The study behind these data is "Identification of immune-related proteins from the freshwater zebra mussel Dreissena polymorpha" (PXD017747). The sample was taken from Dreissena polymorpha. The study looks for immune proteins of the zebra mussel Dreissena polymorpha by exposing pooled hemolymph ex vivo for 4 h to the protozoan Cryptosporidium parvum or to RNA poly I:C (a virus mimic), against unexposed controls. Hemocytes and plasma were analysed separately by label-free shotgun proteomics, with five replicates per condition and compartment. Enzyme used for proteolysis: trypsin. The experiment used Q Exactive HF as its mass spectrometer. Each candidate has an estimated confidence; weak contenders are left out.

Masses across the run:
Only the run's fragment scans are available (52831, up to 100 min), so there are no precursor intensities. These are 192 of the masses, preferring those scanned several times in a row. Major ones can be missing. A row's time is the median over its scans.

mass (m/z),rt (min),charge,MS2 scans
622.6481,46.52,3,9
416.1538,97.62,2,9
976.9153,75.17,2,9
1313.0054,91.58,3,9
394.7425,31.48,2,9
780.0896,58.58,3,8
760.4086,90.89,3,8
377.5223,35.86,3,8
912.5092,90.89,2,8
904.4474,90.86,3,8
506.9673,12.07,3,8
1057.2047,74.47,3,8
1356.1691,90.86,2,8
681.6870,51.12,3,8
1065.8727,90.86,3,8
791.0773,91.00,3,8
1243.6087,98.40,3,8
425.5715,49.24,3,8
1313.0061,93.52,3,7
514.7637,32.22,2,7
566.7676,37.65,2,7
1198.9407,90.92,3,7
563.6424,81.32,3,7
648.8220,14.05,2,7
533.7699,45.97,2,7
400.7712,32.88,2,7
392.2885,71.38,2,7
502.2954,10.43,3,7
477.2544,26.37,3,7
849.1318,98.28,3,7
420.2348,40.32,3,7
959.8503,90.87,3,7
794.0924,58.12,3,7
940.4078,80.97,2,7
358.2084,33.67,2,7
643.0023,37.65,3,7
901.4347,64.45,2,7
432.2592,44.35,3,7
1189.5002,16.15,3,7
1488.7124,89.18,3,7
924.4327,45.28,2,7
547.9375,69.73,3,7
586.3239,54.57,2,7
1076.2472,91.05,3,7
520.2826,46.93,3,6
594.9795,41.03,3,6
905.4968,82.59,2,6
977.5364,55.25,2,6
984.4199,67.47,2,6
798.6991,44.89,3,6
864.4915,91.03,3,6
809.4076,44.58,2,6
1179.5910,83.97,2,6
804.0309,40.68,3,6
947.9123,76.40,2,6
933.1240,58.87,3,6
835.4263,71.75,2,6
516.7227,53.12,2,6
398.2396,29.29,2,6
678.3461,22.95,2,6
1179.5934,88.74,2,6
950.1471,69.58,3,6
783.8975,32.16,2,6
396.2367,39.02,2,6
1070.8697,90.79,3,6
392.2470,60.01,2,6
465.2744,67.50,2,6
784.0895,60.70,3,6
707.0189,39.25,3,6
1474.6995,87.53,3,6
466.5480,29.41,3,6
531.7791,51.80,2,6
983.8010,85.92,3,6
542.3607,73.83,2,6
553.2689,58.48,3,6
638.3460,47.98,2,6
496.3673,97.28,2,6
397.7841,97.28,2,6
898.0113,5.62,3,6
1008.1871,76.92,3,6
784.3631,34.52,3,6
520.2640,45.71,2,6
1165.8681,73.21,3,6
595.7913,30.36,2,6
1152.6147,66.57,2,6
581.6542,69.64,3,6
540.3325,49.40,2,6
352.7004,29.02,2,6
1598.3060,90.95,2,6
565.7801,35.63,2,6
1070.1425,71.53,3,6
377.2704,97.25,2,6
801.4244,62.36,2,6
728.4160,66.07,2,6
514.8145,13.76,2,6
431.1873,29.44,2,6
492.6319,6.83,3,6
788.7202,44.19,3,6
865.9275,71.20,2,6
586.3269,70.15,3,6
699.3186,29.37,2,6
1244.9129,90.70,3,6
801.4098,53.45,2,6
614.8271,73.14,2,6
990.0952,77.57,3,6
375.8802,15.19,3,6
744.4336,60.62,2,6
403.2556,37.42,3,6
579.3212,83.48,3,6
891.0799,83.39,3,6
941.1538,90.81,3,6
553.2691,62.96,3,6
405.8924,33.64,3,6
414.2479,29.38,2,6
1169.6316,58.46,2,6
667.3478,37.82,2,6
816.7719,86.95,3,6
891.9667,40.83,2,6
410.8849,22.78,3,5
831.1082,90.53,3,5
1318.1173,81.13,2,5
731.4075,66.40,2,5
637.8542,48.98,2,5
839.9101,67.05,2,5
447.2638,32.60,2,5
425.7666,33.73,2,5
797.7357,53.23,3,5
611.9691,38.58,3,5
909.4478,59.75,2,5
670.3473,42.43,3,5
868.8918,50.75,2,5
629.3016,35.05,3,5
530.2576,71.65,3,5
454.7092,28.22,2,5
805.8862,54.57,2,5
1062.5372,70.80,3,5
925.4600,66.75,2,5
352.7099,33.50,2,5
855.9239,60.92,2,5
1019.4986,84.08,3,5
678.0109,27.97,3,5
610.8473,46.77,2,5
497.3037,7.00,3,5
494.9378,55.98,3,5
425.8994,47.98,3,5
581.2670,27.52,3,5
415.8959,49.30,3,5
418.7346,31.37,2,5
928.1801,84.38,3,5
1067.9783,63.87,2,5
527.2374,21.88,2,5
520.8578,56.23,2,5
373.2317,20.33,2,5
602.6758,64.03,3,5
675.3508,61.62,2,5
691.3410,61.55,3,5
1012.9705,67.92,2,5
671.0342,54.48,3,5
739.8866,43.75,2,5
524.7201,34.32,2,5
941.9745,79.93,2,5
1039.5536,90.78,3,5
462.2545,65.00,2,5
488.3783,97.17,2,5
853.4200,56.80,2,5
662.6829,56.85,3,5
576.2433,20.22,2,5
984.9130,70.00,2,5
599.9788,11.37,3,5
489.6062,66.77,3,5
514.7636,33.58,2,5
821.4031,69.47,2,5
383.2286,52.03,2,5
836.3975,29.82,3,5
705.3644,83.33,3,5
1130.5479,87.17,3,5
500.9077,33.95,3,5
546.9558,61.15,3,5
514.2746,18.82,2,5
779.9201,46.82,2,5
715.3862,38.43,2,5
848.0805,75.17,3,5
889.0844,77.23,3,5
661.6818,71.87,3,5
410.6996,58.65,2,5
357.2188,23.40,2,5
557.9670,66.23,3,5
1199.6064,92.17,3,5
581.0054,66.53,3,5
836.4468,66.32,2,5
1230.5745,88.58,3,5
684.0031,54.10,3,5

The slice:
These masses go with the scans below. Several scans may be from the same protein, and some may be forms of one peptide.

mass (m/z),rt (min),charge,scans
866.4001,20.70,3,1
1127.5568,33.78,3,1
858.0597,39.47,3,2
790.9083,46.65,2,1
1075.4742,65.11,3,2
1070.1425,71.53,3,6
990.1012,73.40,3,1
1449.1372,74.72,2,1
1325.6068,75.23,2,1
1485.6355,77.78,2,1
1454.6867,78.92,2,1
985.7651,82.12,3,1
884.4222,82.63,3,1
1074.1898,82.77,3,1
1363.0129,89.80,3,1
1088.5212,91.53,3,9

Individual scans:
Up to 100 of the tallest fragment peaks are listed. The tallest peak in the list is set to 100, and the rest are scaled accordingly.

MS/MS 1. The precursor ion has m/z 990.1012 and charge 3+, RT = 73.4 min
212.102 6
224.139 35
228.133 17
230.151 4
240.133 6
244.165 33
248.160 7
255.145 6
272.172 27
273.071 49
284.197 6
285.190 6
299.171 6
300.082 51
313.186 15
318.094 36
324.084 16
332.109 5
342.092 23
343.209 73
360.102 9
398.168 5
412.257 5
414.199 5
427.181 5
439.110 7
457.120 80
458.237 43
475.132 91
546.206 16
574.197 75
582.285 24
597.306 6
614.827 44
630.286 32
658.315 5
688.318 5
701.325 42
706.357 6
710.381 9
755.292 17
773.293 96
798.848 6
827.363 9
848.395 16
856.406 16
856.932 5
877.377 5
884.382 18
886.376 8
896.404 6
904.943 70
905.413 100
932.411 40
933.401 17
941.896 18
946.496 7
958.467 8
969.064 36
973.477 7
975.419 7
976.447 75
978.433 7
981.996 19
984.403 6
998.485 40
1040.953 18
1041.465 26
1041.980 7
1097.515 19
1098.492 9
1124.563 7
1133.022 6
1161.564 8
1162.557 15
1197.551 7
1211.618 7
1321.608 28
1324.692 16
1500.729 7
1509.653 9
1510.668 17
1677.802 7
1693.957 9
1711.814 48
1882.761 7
Possible peptides:
1) C(cam)DEDVAALVIDNGSGMC(cam)K(cam)AGFAGDDAPR 90%
What each peak is: 272.172 y2 +PR, 343.209 y3 +A, 458.237 y4 +D, 630.286 y6 +GD, 701.325 y7 +A, 848.395 y8 +F, 905.413 y9 +G, 976.447 y10 +A, 1161.564 y11 +K(cam), 1321.608 y12 +C(cam), 1509.653 y14 +GM, 798.848 y15++ +S, 827.363 y16++ +G, 884.382 y17++ +N, 1882.761 y18 +D, 941.896 y18++, 255.145 y2-NH3, 284.197 internal ALV, 342.092 internal DED-H2O, 360.102 internal DED

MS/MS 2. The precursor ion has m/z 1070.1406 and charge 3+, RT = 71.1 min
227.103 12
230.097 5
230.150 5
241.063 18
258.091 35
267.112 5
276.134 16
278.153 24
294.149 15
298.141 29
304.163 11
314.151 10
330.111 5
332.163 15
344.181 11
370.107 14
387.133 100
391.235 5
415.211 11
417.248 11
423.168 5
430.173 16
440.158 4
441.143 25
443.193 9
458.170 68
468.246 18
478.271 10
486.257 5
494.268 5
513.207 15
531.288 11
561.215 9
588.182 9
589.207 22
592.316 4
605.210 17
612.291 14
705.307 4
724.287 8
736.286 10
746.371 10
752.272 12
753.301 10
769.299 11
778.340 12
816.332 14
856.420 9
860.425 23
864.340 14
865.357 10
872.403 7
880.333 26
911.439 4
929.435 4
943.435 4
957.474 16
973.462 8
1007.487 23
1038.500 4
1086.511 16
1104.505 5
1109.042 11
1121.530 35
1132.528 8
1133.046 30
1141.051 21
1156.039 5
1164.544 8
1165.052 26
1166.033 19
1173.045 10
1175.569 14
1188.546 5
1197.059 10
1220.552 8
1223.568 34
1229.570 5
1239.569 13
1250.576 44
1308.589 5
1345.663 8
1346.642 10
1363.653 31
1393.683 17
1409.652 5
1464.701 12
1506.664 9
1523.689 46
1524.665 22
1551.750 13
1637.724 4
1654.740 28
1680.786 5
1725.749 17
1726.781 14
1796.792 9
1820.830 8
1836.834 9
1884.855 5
Possible peptides:
1) C(cam)PESMFQPSFLGM(ox)ESAGIHETTYNSIMK 98%
What each peak is: 278.153 y2 +MK, 391.235 y3 +I, 478.271 y4 +S, 592.316 y5 +N, 856.420 y7 +TY, 957.474 y8 +T, 1086.511 y9 +E, 1223.568 y10 +H, 612.291 y10++, 1393.683 y12 +GI, 1464.701 y13 +A, 1551.750 y14 +S, 1680.786 y15 +E, 1884.855 y17 +GM(ox), 1165.052 y21++, 1524.665 y27++, 258.091 b2 +C(cam)P, 387.133 b3 +E, 605.210 b5 +SM, 752.272 b6 +F, 880.333 b7 +Q, 1133.046 y21-CH4SO++, 1156.039 y21-H2O++, 1220.552 y22-NH3++, 230.097 a2, 314.151 internal PSF-H2O, 332.163 internal PSF

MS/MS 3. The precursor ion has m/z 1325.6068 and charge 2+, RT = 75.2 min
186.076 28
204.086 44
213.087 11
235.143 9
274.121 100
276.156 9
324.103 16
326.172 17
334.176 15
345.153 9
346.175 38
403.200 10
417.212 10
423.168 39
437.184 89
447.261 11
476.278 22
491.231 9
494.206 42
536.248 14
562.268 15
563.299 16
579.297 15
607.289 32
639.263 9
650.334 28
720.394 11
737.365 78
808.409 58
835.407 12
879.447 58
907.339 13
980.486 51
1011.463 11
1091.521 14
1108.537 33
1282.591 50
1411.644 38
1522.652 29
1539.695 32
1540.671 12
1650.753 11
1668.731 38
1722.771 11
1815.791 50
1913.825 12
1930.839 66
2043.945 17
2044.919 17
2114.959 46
Possible peptides: unknown

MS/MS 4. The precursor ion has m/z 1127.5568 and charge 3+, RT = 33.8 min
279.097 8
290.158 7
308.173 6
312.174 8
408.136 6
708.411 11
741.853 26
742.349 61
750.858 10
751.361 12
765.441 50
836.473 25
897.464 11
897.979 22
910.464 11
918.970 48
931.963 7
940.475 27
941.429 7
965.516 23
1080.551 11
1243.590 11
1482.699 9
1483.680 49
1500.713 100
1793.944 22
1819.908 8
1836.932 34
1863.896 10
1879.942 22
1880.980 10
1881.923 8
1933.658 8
Possible peptides:
1) GSILASLSSFQQM(ox)WISKQEYDEAGPSIVHR 80%
2) GSILASLSSFQQMW(ox)ISKQEYDEAGPSIVHR 10%
What each peak is under the best match: 312.174 y2 +HR, 708.411 y6, 765.441 y7 +G, 836.473 y8 +A, 965.516 y9 +E, 1080.551 y10 +D, 1243.590 y11 +Y, 1500.713 y13 +QE, 750.858 y13++, 1880.980 b17, 1482.699 y13-H2O, 1483.680 y13-NH3, 741.853 y13-H2O++, 742.349 y13-NH3++, 1863.896 b17-NH3, 931.963 b17-H2O++, 279.097 internal YD, 751.361 y13++ isotope

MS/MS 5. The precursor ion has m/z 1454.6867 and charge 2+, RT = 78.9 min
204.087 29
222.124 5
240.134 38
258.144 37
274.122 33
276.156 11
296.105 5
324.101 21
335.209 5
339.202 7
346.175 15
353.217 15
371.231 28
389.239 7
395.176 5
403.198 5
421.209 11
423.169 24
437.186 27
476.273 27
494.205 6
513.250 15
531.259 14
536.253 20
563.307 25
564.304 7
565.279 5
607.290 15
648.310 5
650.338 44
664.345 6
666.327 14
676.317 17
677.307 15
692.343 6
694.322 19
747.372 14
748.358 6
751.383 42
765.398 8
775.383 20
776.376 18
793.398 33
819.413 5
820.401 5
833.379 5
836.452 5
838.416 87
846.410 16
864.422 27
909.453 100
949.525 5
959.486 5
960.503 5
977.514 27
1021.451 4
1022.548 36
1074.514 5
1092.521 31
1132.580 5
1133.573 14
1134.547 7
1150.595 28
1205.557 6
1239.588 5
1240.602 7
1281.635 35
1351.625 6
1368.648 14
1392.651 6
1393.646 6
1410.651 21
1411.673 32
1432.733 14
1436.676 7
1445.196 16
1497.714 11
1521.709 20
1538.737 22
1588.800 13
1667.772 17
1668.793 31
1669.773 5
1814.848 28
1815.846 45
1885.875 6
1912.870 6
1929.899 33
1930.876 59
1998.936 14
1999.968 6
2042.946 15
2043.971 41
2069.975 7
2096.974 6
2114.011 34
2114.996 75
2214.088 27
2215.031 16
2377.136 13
Possible peptides:
1) EKLC(cam)YVALDFDQEM(ox)QIASTSSSLEK 99%
What each peak is: 276.156 y2 +EK, 389.239 y3 +L, 476.273 y4 +S, 563.307 y5 +S, 650.338 y6 +S, 751.383 y7 +T, 838.416 y8 +S, 909.453 y9 +A, 1022.548 y10 +I, 1150.595 y11 +Q, 1669.773 y15, 2215.031 y20, 258.144 b2 +EK, 371.231 b3 +L, 531.259 b4 +C(cam), 694.322 b5 +Y, 793.398 b6 +V, 864.422 b7 +A, 977.514 b8 +L, 1092.521 b9 +D, 1239.588 b10 +F, 820.401 y8-H2O, 1132.580 y11-H2O, 1133.573 y11-NH3, 240.134 b2-H2O, 353.217 b3-H2O, 513.250 b4-H2O, 676.317 b5-H2O, 677.307 b5-NH3, 775.383 b6-H2O, 776.376 b6-NH3, 846.410 b7-H2O, 959.486 b8-H2O, 960.503 b8-NH3, 1074.514 b9-H2O, 666.327 a5, 765.398 a6, 274.122 internal LC(cam), 296.105 internal C(cam)Y-CO, 324.101 internal C(cam)Y, 423.169 internal C(cam)YV, 437.186 internal LC(cam)Y, 494.205 internal C(cam)YVA, 536.253 internal LC(cam)YV, 565.279 internal KLC(cam)Y, 1240.602 b10 isotope

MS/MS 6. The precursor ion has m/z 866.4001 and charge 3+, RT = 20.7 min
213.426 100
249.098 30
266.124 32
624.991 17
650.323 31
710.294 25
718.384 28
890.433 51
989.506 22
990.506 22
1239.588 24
Possible peptides:
1) HQGVM(ox)VGM(ox)GLKDC(cam)YVGDEAQSKR 60%
2) something unlisted 40%
What each peak is: 718.384 y6, 890.433 y8 +GD, 989.506 y9 +V, 266.124 b2 +HQ, 249.098 b2-NH3, 990.506 y9 isotope

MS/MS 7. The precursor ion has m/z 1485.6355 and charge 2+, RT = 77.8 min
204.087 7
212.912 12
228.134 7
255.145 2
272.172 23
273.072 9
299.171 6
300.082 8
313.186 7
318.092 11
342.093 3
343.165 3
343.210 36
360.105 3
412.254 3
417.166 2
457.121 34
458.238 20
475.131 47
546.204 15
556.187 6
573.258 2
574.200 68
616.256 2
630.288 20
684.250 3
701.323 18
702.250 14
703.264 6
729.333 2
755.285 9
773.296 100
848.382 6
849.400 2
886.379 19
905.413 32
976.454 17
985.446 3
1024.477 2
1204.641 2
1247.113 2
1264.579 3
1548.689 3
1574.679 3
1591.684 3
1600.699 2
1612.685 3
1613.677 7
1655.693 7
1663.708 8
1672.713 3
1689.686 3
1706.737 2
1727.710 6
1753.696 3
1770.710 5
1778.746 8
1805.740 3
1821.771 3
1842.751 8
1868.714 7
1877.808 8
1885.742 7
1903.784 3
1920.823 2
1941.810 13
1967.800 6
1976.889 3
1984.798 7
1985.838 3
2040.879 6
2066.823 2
Possible peptides:
1) C(cam)DDSDVAALVVDNGSGMC(cam)KAGFAGDDAPR 90%
What each peak is: 272.172 y2 +PR, 343.210 y3 +A, 458.238 y4 +D, 573.258 y5 +D, 630.288 y6 +G, 701.323 y7 +A, 848.382 y8 +F, 905.413 y9 +G, 976.454 y10 +A, 1264.579 y12 +C(cam)K, 255.145 y2-NH3, 1689.686 b17-NH3, 300.082 internal DDS-H2O, 318.092 internal DDS

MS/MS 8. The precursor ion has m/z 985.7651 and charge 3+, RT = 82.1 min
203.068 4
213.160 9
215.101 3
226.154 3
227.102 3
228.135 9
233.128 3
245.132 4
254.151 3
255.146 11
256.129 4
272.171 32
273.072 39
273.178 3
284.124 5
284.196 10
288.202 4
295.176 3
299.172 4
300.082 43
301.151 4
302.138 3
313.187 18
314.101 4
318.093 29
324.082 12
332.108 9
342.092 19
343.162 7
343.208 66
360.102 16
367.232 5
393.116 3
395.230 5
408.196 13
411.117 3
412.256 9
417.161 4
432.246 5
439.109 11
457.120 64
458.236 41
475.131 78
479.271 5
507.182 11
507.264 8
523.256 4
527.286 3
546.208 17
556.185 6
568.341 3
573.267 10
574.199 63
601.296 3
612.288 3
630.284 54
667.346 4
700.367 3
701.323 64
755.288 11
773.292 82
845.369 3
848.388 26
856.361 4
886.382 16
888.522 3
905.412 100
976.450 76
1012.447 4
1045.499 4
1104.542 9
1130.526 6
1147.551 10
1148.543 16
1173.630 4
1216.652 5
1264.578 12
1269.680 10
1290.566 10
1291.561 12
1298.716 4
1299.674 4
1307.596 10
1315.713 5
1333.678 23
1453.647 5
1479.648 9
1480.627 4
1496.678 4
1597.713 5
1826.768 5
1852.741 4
Possible peptides:
1) (ac)-C(cam)DDEVAALVVDNGSGM(ox)C(cam)KAGFAGDDAPR 90%
What each peak is: 272.171 y2 +PR, 343.208 y3 +A, 458.236 y4 +D, 573.267 y5 +D, 630.284 y6 +G, 701.323 y7 +A, 848.388 y8 +F, 905.412 y9 +G, 976.450 y10 +A, 1104.542 y11 +K, 1264.578 y12 +C(cam), 255.146 y2-NH3, 284.124 internal DAP, 284.196 internal ALV, 342.092 internal DDE-H2O, 360.102 internal DDE

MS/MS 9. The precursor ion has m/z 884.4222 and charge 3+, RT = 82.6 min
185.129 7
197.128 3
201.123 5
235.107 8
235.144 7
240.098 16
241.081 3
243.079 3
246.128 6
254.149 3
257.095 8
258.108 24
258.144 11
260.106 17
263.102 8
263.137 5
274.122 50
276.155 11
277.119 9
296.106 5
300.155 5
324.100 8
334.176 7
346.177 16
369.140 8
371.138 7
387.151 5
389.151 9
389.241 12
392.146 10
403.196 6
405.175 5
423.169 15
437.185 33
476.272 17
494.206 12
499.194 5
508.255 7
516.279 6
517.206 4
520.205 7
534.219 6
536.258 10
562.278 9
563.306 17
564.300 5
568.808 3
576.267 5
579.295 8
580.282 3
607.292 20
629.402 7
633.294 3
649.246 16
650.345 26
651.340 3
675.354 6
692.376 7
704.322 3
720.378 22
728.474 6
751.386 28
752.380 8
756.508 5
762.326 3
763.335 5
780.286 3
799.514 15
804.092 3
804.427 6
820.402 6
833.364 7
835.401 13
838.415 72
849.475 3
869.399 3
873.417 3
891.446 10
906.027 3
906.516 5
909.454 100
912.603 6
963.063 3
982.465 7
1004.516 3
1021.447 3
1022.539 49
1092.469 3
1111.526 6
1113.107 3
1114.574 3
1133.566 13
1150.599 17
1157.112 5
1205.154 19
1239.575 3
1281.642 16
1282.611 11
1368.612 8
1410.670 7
Possible peptides:
1) LC(cam)YVALDFEQEM(ox)RTAASSSSLEK 90%
What each peak is: 276.155 y2 +EK, 389.241 y3 +L, 476.272 y4 +S, 563.306 y5 +S, 650.345 y6 +S, 568.808 y11++, 274.122 b2 +LC(cam), 437.185 b3 +Y, 536.258 b4 +V, 607.292 b5 +A, 720.378 b6 +L, 835.401 b7 +D, 982.465 b8 +F, 1111.526 b9 +E, 1239.575 b10 +Q, 1368.612 b11 +E, 258.144 y2-H2O, 246.128 a2, 579.295 a5, 300.155 internal ALD, 334.176 internal YVA, 369.140 internal EQE-H2O, 387.151 internal EQE, 392.146 internal DFE, 405.175 internal FEQ, 423.169 internal C(cam)YV, 494.206 internal C(cam)YVA, 520.205 internal DFEQ, 534.219 internal FEQE

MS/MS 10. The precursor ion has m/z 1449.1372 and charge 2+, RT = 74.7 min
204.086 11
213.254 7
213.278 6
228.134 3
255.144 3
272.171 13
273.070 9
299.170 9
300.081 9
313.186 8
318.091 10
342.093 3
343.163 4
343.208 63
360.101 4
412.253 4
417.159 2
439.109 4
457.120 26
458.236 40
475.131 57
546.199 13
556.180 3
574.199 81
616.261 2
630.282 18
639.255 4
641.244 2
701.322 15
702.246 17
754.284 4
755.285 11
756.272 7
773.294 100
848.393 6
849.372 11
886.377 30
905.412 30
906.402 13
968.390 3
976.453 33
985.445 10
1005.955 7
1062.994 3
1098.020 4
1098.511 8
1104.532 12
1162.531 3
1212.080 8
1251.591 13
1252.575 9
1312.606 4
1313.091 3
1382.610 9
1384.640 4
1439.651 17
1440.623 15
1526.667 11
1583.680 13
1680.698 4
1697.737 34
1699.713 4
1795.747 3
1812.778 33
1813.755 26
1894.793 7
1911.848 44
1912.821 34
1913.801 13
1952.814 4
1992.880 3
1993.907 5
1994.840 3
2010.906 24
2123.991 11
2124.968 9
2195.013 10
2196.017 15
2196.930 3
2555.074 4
Relative to scan 8, the neutral mass is about 58.01 Da lighter. Recurring here: that scan's y3, y4, y6, y7, y8, y9, y10 and y11.
Possible peptides:
1) C(cam)DDEVAALVVDNGSGMC(cam)KAGFAGDDAPR 90%
What each peak is: 272.171 y2 +PR, 343.208 y3 +A, 458.236 y4 +D, 630.282 y6 +GD, 701.322 y7 +A, 848.393 y8 +F, 905.412 y9 +G, 976.453 y10 +A, 1104.532 y11 +K, 1992.880 b19, 2196.930 b21 +GF, 2555.074 b25, 255.144 y2-NH3, 1440.623 precursor-NH3++, 342.093 internal DDE-H2O, 360.101 internal DDE

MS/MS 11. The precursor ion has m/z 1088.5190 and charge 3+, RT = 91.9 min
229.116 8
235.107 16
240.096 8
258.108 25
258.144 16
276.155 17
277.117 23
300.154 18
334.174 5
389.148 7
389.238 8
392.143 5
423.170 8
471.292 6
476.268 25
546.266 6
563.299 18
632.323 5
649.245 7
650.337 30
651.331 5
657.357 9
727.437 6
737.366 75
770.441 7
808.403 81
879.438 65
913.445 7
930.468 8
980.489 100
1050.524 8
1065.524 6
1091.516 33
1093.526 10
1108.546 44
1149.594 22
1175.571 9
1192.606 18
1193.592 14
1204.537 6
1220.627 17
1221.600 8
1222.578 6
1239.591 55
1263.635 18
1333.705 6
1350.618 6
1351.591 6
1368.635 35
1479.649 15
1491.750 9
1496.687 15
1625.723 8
Possible peptides:
1) DIKEK(carb)LC(cam)YVALDFEQEMQTAASSSSLEK 50%
2) DIK(carb)EKLC(cam)YVALDFEQEMQTAASSSSLEK 40%
What each peak is under the best match: 276.155 y2 +EK, 389.238 y3 +L, 476.268 y4 +S, 563.299 y5 +S, 650.337 y6 +S, 737.366 y7 +S, 808.403 y8 +A, 879.438 y9 +A, 980.489 y10 +T, 1108.546 y11 +Q, 1239.591 y12 +M, 1368.635 y13 +E, 1496.687 y14 +Q, 1625.723 y15 +E, 229.116 b2 +DI, 657.357 b5 +KEK(carb), 770.441 b6 +L, 930.468 b7 +C(cam), 1093.526 b8 +Y, 1192.606 b9 +V, 1263.635 b10 +A, 632.323 b10++, 1491.750 b12 +LD, 258.144 y2-H2O, 1091.516 y11-NH3, 546.266 y11-NH3++, 1350.618 y13-H2O, 1351.591 y13-NH3, 1479.649 y14-NH3, 913.445 b7-NH3, 1175.571 b9-NH3, 240.096 internal EQ-H2O, 258.108 internal EQ, 277.117 internal FE, 300.154 internal ALD, 334.174 internal YVA, 389.148 internal QEM, 392.143 internal DFE, 423.170 internal C(cam)YV

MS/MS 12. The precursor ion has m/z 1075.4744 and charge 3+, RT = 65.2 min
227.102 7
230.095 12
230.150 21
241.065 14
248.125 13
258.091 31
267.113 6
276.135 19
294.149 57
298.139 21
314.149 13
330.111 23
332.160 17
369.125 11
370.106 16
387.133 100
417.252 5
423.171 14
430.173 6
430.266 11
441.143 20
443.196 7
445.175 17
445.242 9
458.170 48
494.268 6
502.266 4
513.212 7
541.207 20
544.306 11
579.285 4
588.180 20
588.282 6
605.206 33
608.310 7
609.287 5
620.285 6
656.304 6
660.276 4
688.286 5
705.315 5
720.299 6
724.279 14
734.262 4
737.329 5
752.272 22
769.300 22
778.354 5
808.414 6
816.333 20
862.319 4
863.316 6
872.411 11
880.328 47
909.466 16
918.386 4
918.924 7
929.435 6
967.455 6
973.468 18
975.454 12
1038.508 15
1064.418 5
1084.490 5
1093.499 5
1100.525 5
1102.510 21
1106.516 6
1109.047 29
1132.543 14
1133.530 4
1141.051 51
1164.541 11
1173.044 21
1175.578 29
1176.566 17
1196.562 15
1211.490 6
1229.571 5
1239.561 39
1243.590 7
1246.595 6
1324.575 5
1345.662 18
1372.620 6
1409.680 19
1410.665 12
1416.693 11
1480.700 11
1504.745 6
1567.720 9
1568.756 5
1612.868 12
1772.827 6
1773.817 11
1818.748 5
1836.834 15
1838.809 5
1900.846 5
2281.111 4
Relative to scan 2, the neutral mass is about 16.00 Da heavier. The peaks in common include that scan's b2, b3, b5, b6 and b7. Shifted by that mass: that scan's y2 to 294.149, y4 to 494.268, y5 to 608.310, y7 to 872.411, y8 to 973.468.
Possible peptides:
1) C(cam)PESMFQPSFLGM(ox)ESAGIHETTYNSIM(ox)K 99%
What each peak is: 294.149 y2 +M(ox)K, 494.268 y4 +SI, 608.310 y5 +N, 872.411 y7 +TY, 973.468 y8 +T, 1102.510 y9 +E, 1239.561 y10 +H, 620.285 y10++, 1409.680 y12 +GI, 1480.700 y13 +A, 1567.720 y14 +S, 1900.846 y17 +GM(ox)E, 1173.044 y21++, 258.091 b2 +C(cam)P, 387.133 b3 +E, 605.206 b5 +SM, 752.272 b6 +F, 880.328 b7 +Q, 1064.418 b9 +PS, 1211.490 b10 +F, 1324.575 b11 +L, 230.150 y2-CH4SO, 430.266 y4-CH4SO, 544.306 y5-CH4SO, 909.466 y8-CH4SO, 1038.508 y9-CH4SO, 1084.490 y9-H2O, 1836.834 y17-CH4SO, 1141.051 y21-CH4SO++, 1164.541 y21-NH3++, 1410.665 y25-H2O++, 369.125 b3-H2O, 734.262 b6-H2O, 862.319 b7-H2O, 863.316 b7-NH3, 230.095 a2, 724.279 a6, 314.149 internal PSF-H2O, 332.160 internal PSF, 445.175 internal PESM, 445.242 internal PSFL, 502.266 internal PSFLG, 720.299 internal PESMFQ

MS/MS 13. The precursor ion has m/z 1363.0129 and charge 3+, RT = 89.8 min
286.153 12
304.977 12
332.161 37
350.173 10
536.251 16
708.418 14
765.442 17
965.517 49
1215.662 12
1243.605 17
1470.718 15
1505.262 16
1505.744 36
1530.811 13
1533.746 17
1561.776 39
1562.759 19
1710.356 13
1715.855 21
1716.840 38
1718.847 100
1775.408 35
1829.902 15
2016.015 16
Possible peptides:
1) YSVWIGGSILASLSSFQQM(ox)WISKQEYDEAGPSIVHR with an M+1 precursor 45%
2) YSVWIGGSILASLSSFQQMW(ox)ISKQEYDEAGPSIVHR with an M+1 precursor 5%
3) something unlisted 50%
What each peak is under the best match: 708.418 y6, 765.442 y7 +G, 965.517 y9 +EA, 1243.605 y11 +YD, 1715.855 y15, 1505.744 y26++, 350.173 b3 +YSV, 536.251 b4 +W, 1710.356 y31-H2O++, 332.161 b3-H2O, 1829.902 b33-NH3++

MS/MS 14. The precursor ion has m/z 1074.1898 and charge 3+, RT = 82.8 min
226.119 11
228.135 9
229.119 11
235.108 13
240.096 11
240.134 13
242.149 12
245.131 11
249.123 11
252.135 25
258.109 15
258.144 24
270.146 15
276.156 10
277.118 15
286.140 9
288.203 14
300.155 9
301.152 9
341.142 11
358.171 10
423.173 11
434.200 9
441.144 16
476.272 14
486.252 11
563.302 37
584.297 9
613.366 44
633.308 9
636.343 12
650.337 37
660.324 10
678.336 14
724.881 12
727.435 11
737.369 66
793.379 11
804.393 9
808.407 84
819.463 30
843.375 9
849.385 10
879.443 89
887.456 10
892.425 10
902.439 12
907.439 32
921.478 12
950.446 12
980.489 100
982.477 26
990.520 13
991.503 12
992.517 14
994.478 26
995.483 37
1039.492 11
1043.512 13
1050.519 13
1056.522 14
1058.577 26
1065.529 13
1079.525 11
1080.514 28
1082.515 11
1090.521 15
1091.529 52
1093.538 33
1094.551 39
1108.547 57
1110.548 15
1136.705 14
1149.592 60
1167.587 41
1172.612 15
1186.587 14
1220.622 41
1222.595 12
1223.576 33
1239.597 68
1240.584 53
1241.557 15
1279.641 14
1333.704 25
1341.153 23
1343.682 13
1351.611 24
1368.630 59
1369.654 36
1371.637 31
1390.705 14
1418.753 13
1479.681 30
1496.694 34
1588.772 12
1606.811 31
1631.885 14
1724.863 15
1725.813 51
Possible peptides:
1) DIKEKLC(cam)YVALDFEQEMQTAASSSSLEK 99%
What each peak is: 276.156 y2 +EK, 476.272 y4 +SL, 563.302 y5 +S, 650.337 y6 +S, 737.369 y7 +S, 808.407 y8 +A, 879.443 y9 +A, 980.489 y10 +T, 1108.547 y11 +Q, 1239.597 y12 +M, 1368.630 y13 +E, 1496.694 y14 +Q, 229.119 b2 +DI, 486.252 b4 +KE, 727.435 b6 +KL, 887.456 b7 +C(cam), 1050.519 b8 +Y, 1149.592 b9 +V, 1220.622 b10 +A, 1333.704 b11 +L, 724.881 b12++ +D, 1724.863 b14 +FE, 258.144 y2-H2O, 633.308 y6-NH3, 1090.521 y11-H2O, 1091.529 y11-NH3, 1351.611 y13-NH3, 1479.681 y14-NH3, 982.477 b16-H2O++, 240.096 internal EQ-H2O, 249.123 internal FE-CO, 258.109 internal EQ, 277.118 internal FE, 300.155 internal ALD, 301.152 internal QTA, 423.173 internal C(cam)YV

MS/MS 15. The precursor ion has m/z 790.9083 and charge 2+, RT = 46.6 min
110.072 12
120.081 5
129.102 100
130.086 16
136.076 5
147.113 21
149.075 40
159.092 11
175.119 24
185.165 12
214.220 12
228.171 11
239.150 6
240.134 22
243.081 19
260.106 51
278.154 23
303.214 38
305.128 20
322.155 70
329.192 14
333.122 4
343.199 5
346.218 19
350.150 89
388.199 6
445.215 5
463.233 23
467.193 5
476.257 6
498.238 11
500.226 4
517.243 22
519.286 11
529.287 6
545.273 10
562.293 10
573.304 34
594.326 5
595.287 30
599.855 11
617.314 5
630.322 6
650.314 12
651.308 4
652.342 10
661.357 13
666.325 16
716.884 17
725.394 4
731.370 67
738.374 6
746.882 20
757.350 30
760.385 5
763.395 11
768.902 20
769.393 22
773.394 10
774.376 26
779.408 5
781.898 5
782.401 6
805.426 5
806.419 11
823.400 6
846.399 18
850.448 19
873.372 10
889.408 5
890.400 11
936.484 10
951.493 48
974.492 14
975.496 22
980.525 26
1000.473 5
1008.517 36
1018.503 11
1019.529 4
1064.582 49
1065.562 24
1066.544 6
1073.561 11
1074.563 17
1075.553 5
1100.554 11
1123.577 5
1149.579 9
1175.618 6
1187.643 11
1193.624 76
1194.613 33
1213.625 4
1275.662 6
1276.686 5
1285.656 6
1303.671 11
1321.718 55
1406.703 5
Possible peptides:
1) MQKEITALAP(ox)STM(ox)K 70%
2) something unlisted 30%
What each peak is: 147.113 y1 +K, 595.287 y5, 666.325 y6 +A, 779.408 y7 +L, 850.448 y8 +A, 951.493 y9 +T, 476.257 y9++, 1064.582 y10 +I, 1193.624 y11 +E, 1321.718 y12 +K, 661.357 y12++, 725.394 y13++ +Q, 260.106 b2 +MQ, 388.199 b3 +K, 517.243 b4 +E, 630.322 b5 +I, 731.370 b6 +T, 129.102 y1-H2O, 130.086 y1-NH3, 1175.618 y11-H2O, 1303.671 y12-H2O, 652.342 y12-H2O++, 716.884 y13-NH3++, 243.081 b2-NH3, 500.226 b4-NH3, 781.898 precursor-H2O++, 782.401 precursor-NH3++

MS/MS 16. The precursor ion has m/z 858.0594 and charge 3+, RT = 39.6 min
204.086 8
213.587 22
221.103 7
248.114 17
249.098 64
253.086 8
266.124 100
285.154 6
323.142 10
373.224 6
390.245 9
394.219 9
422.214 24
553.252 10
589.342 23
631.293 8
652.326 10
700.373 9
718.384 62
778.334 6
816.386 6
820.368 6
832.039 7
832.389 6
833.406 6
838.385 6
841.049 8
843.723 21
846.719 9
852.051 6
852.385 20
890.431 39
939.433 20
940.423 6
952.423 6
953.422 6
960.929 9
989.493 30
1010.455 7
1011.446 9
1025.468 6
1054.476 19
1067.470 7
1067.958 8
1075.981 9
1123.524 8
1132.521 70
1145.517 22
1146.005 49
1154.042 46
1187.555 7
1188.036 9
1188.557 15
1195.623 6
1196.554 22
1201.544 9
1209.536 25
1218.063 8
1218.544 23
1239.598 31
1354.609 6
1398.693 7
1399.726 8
Possible peptides:
1) HQGVMVGM(ox)GLKDC(triox)YVGDEAQSKR 80%
2) something unlisted 20%
What each peak is: 390.245 y3 +SKR, 589.342 y5 +AQ, 718.384 y6 +E, 833.406 y7 +D, 890.431 y8 +G, 989.493 y9 +V, 960.929 y17++, 1010.455 y18++ +V, 1075.981 y19++ +M, 1154.042 y21++ +GV, 1218.063 y22++ +Q, 266.124 b2 +HQ, 323.142 b3 +G, 422.214 b4 +V, 553.252 b5 +M, 652.326 b6 +V, 373.224 y3-NH3, 700.373 y6-H2O, 816.386 y7-NH3, 952.423 y17-NH3++, 1067.470 y19-NH3++, 1145.517 y21-NH3++, 1209.536 y22-NH3++, 248.114 b2-H2O, 249.098 b2-NH3, 838.385 b8-H2O, 394.219 a4, 852.051 precursor-H2O+++, 852.385 precursor-NH3+++, 285.154 internal QGV

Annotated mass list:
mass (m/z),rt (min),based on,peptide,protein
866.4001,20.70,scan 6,HQGVM(ox)VGM(ox)GLKDC(cam)YVGDEAQSKR (uncertain),"a variant or close relative of Actin (A0A9D4QYS5), if the peptide is right"
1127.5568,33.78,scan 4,GSILASLSSFQQM(ox)WISKQEYDEAGPSIVHR (site uncertain),a variant or close relative of Actin (A0A9D4QYS5)
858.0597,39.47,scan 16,HQGVMVGM(ox)GLKDC(triox)YVGDEAQSKR (uncertain),"a variant or close relative of Actin (A0A9D4QYS5), if the peptide is right"
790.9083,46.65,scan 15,MQKEITALAP(ox)STM(ox)K (uncertain),"a variant or close relative of Actin (A0A9D4QYS5), if the peptide is right"
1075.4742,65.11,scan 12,C(cam)PESMFQPSFLGM(ox)ESAGIHETTYNSIM(ox)K,a variant or close relative of Actin (A0A9D4QYS5)
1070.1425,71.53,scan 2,C(cam)PESMFQPSFLGM(ox)ESAGIHETTYNSIMK,a variant or close relative of Actin (A0A9D4QYS5)
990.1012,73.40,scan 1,C(cam)DEDVAALVIDNGSGMC(cam)K(cam)AGFAGDDAPR,a variant or close relative of Actin (A0A9D4QYS5)
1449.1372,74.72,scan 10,C(cam)DDEVAALVVDNGSGMC(cam)KAGFAGDDAPR,a variant or close relative of Actin (A0A9D4QYS5)
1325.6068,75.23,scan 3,not assigned,-
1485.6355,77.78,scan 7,C(cam)DDSDVAALVVDNGSGMC(cam)KAGFAGDDAPR,a variant or close relative of Actin (A0A9D4QYS5)
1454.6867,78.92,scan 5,EKLC(cam)YVALDFDQEM(ox)QIASTSSSLEK,a variant or close relative of Actin (A0A9D4QYS5)
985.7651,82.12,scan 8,(ac)-C(cam)DDEVAALVVDNGSGM(ox)C(cam)KAGFAGDDAPR,a variant or close relative of Actin (A0A9D4QYS5)
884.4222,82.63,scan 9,LC(cam)YVALDFEQEM(ox)RTAASSSSLEK,a variant or close relative of Actin (A0A9D4QYS5)
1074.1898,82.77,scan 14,DIKEKLC(cam)YVALDFEQEMQTAASSSSLEK,a variant or close relative of Actin (A0A9D4QYS5)
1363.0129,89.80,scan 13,YSVWIGGSILASLSSFQQM(ox)WISKQEYDEAGPSIVHR with an M+1 precursor (only a guess),"a variant or close relative of Actin (A0A9D4QYS5), if the peptide is right"
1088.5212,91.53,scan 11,DIKEK(carb)LC(cam)YVALDFEQEMQTAASSSSLEK (site uncertain),a variant or close relative of Actin (A0A9D4QYS5)

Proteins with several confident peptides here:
- Scans 1, 2, 4, 5, 7, 8, 9, 10, 11, 12 and 14: 8 peptides of Actin (DPMN_090958, A0A9D4QYS5) or of its close relatives. Scans 6, 13, 15 and 16 may belong here too.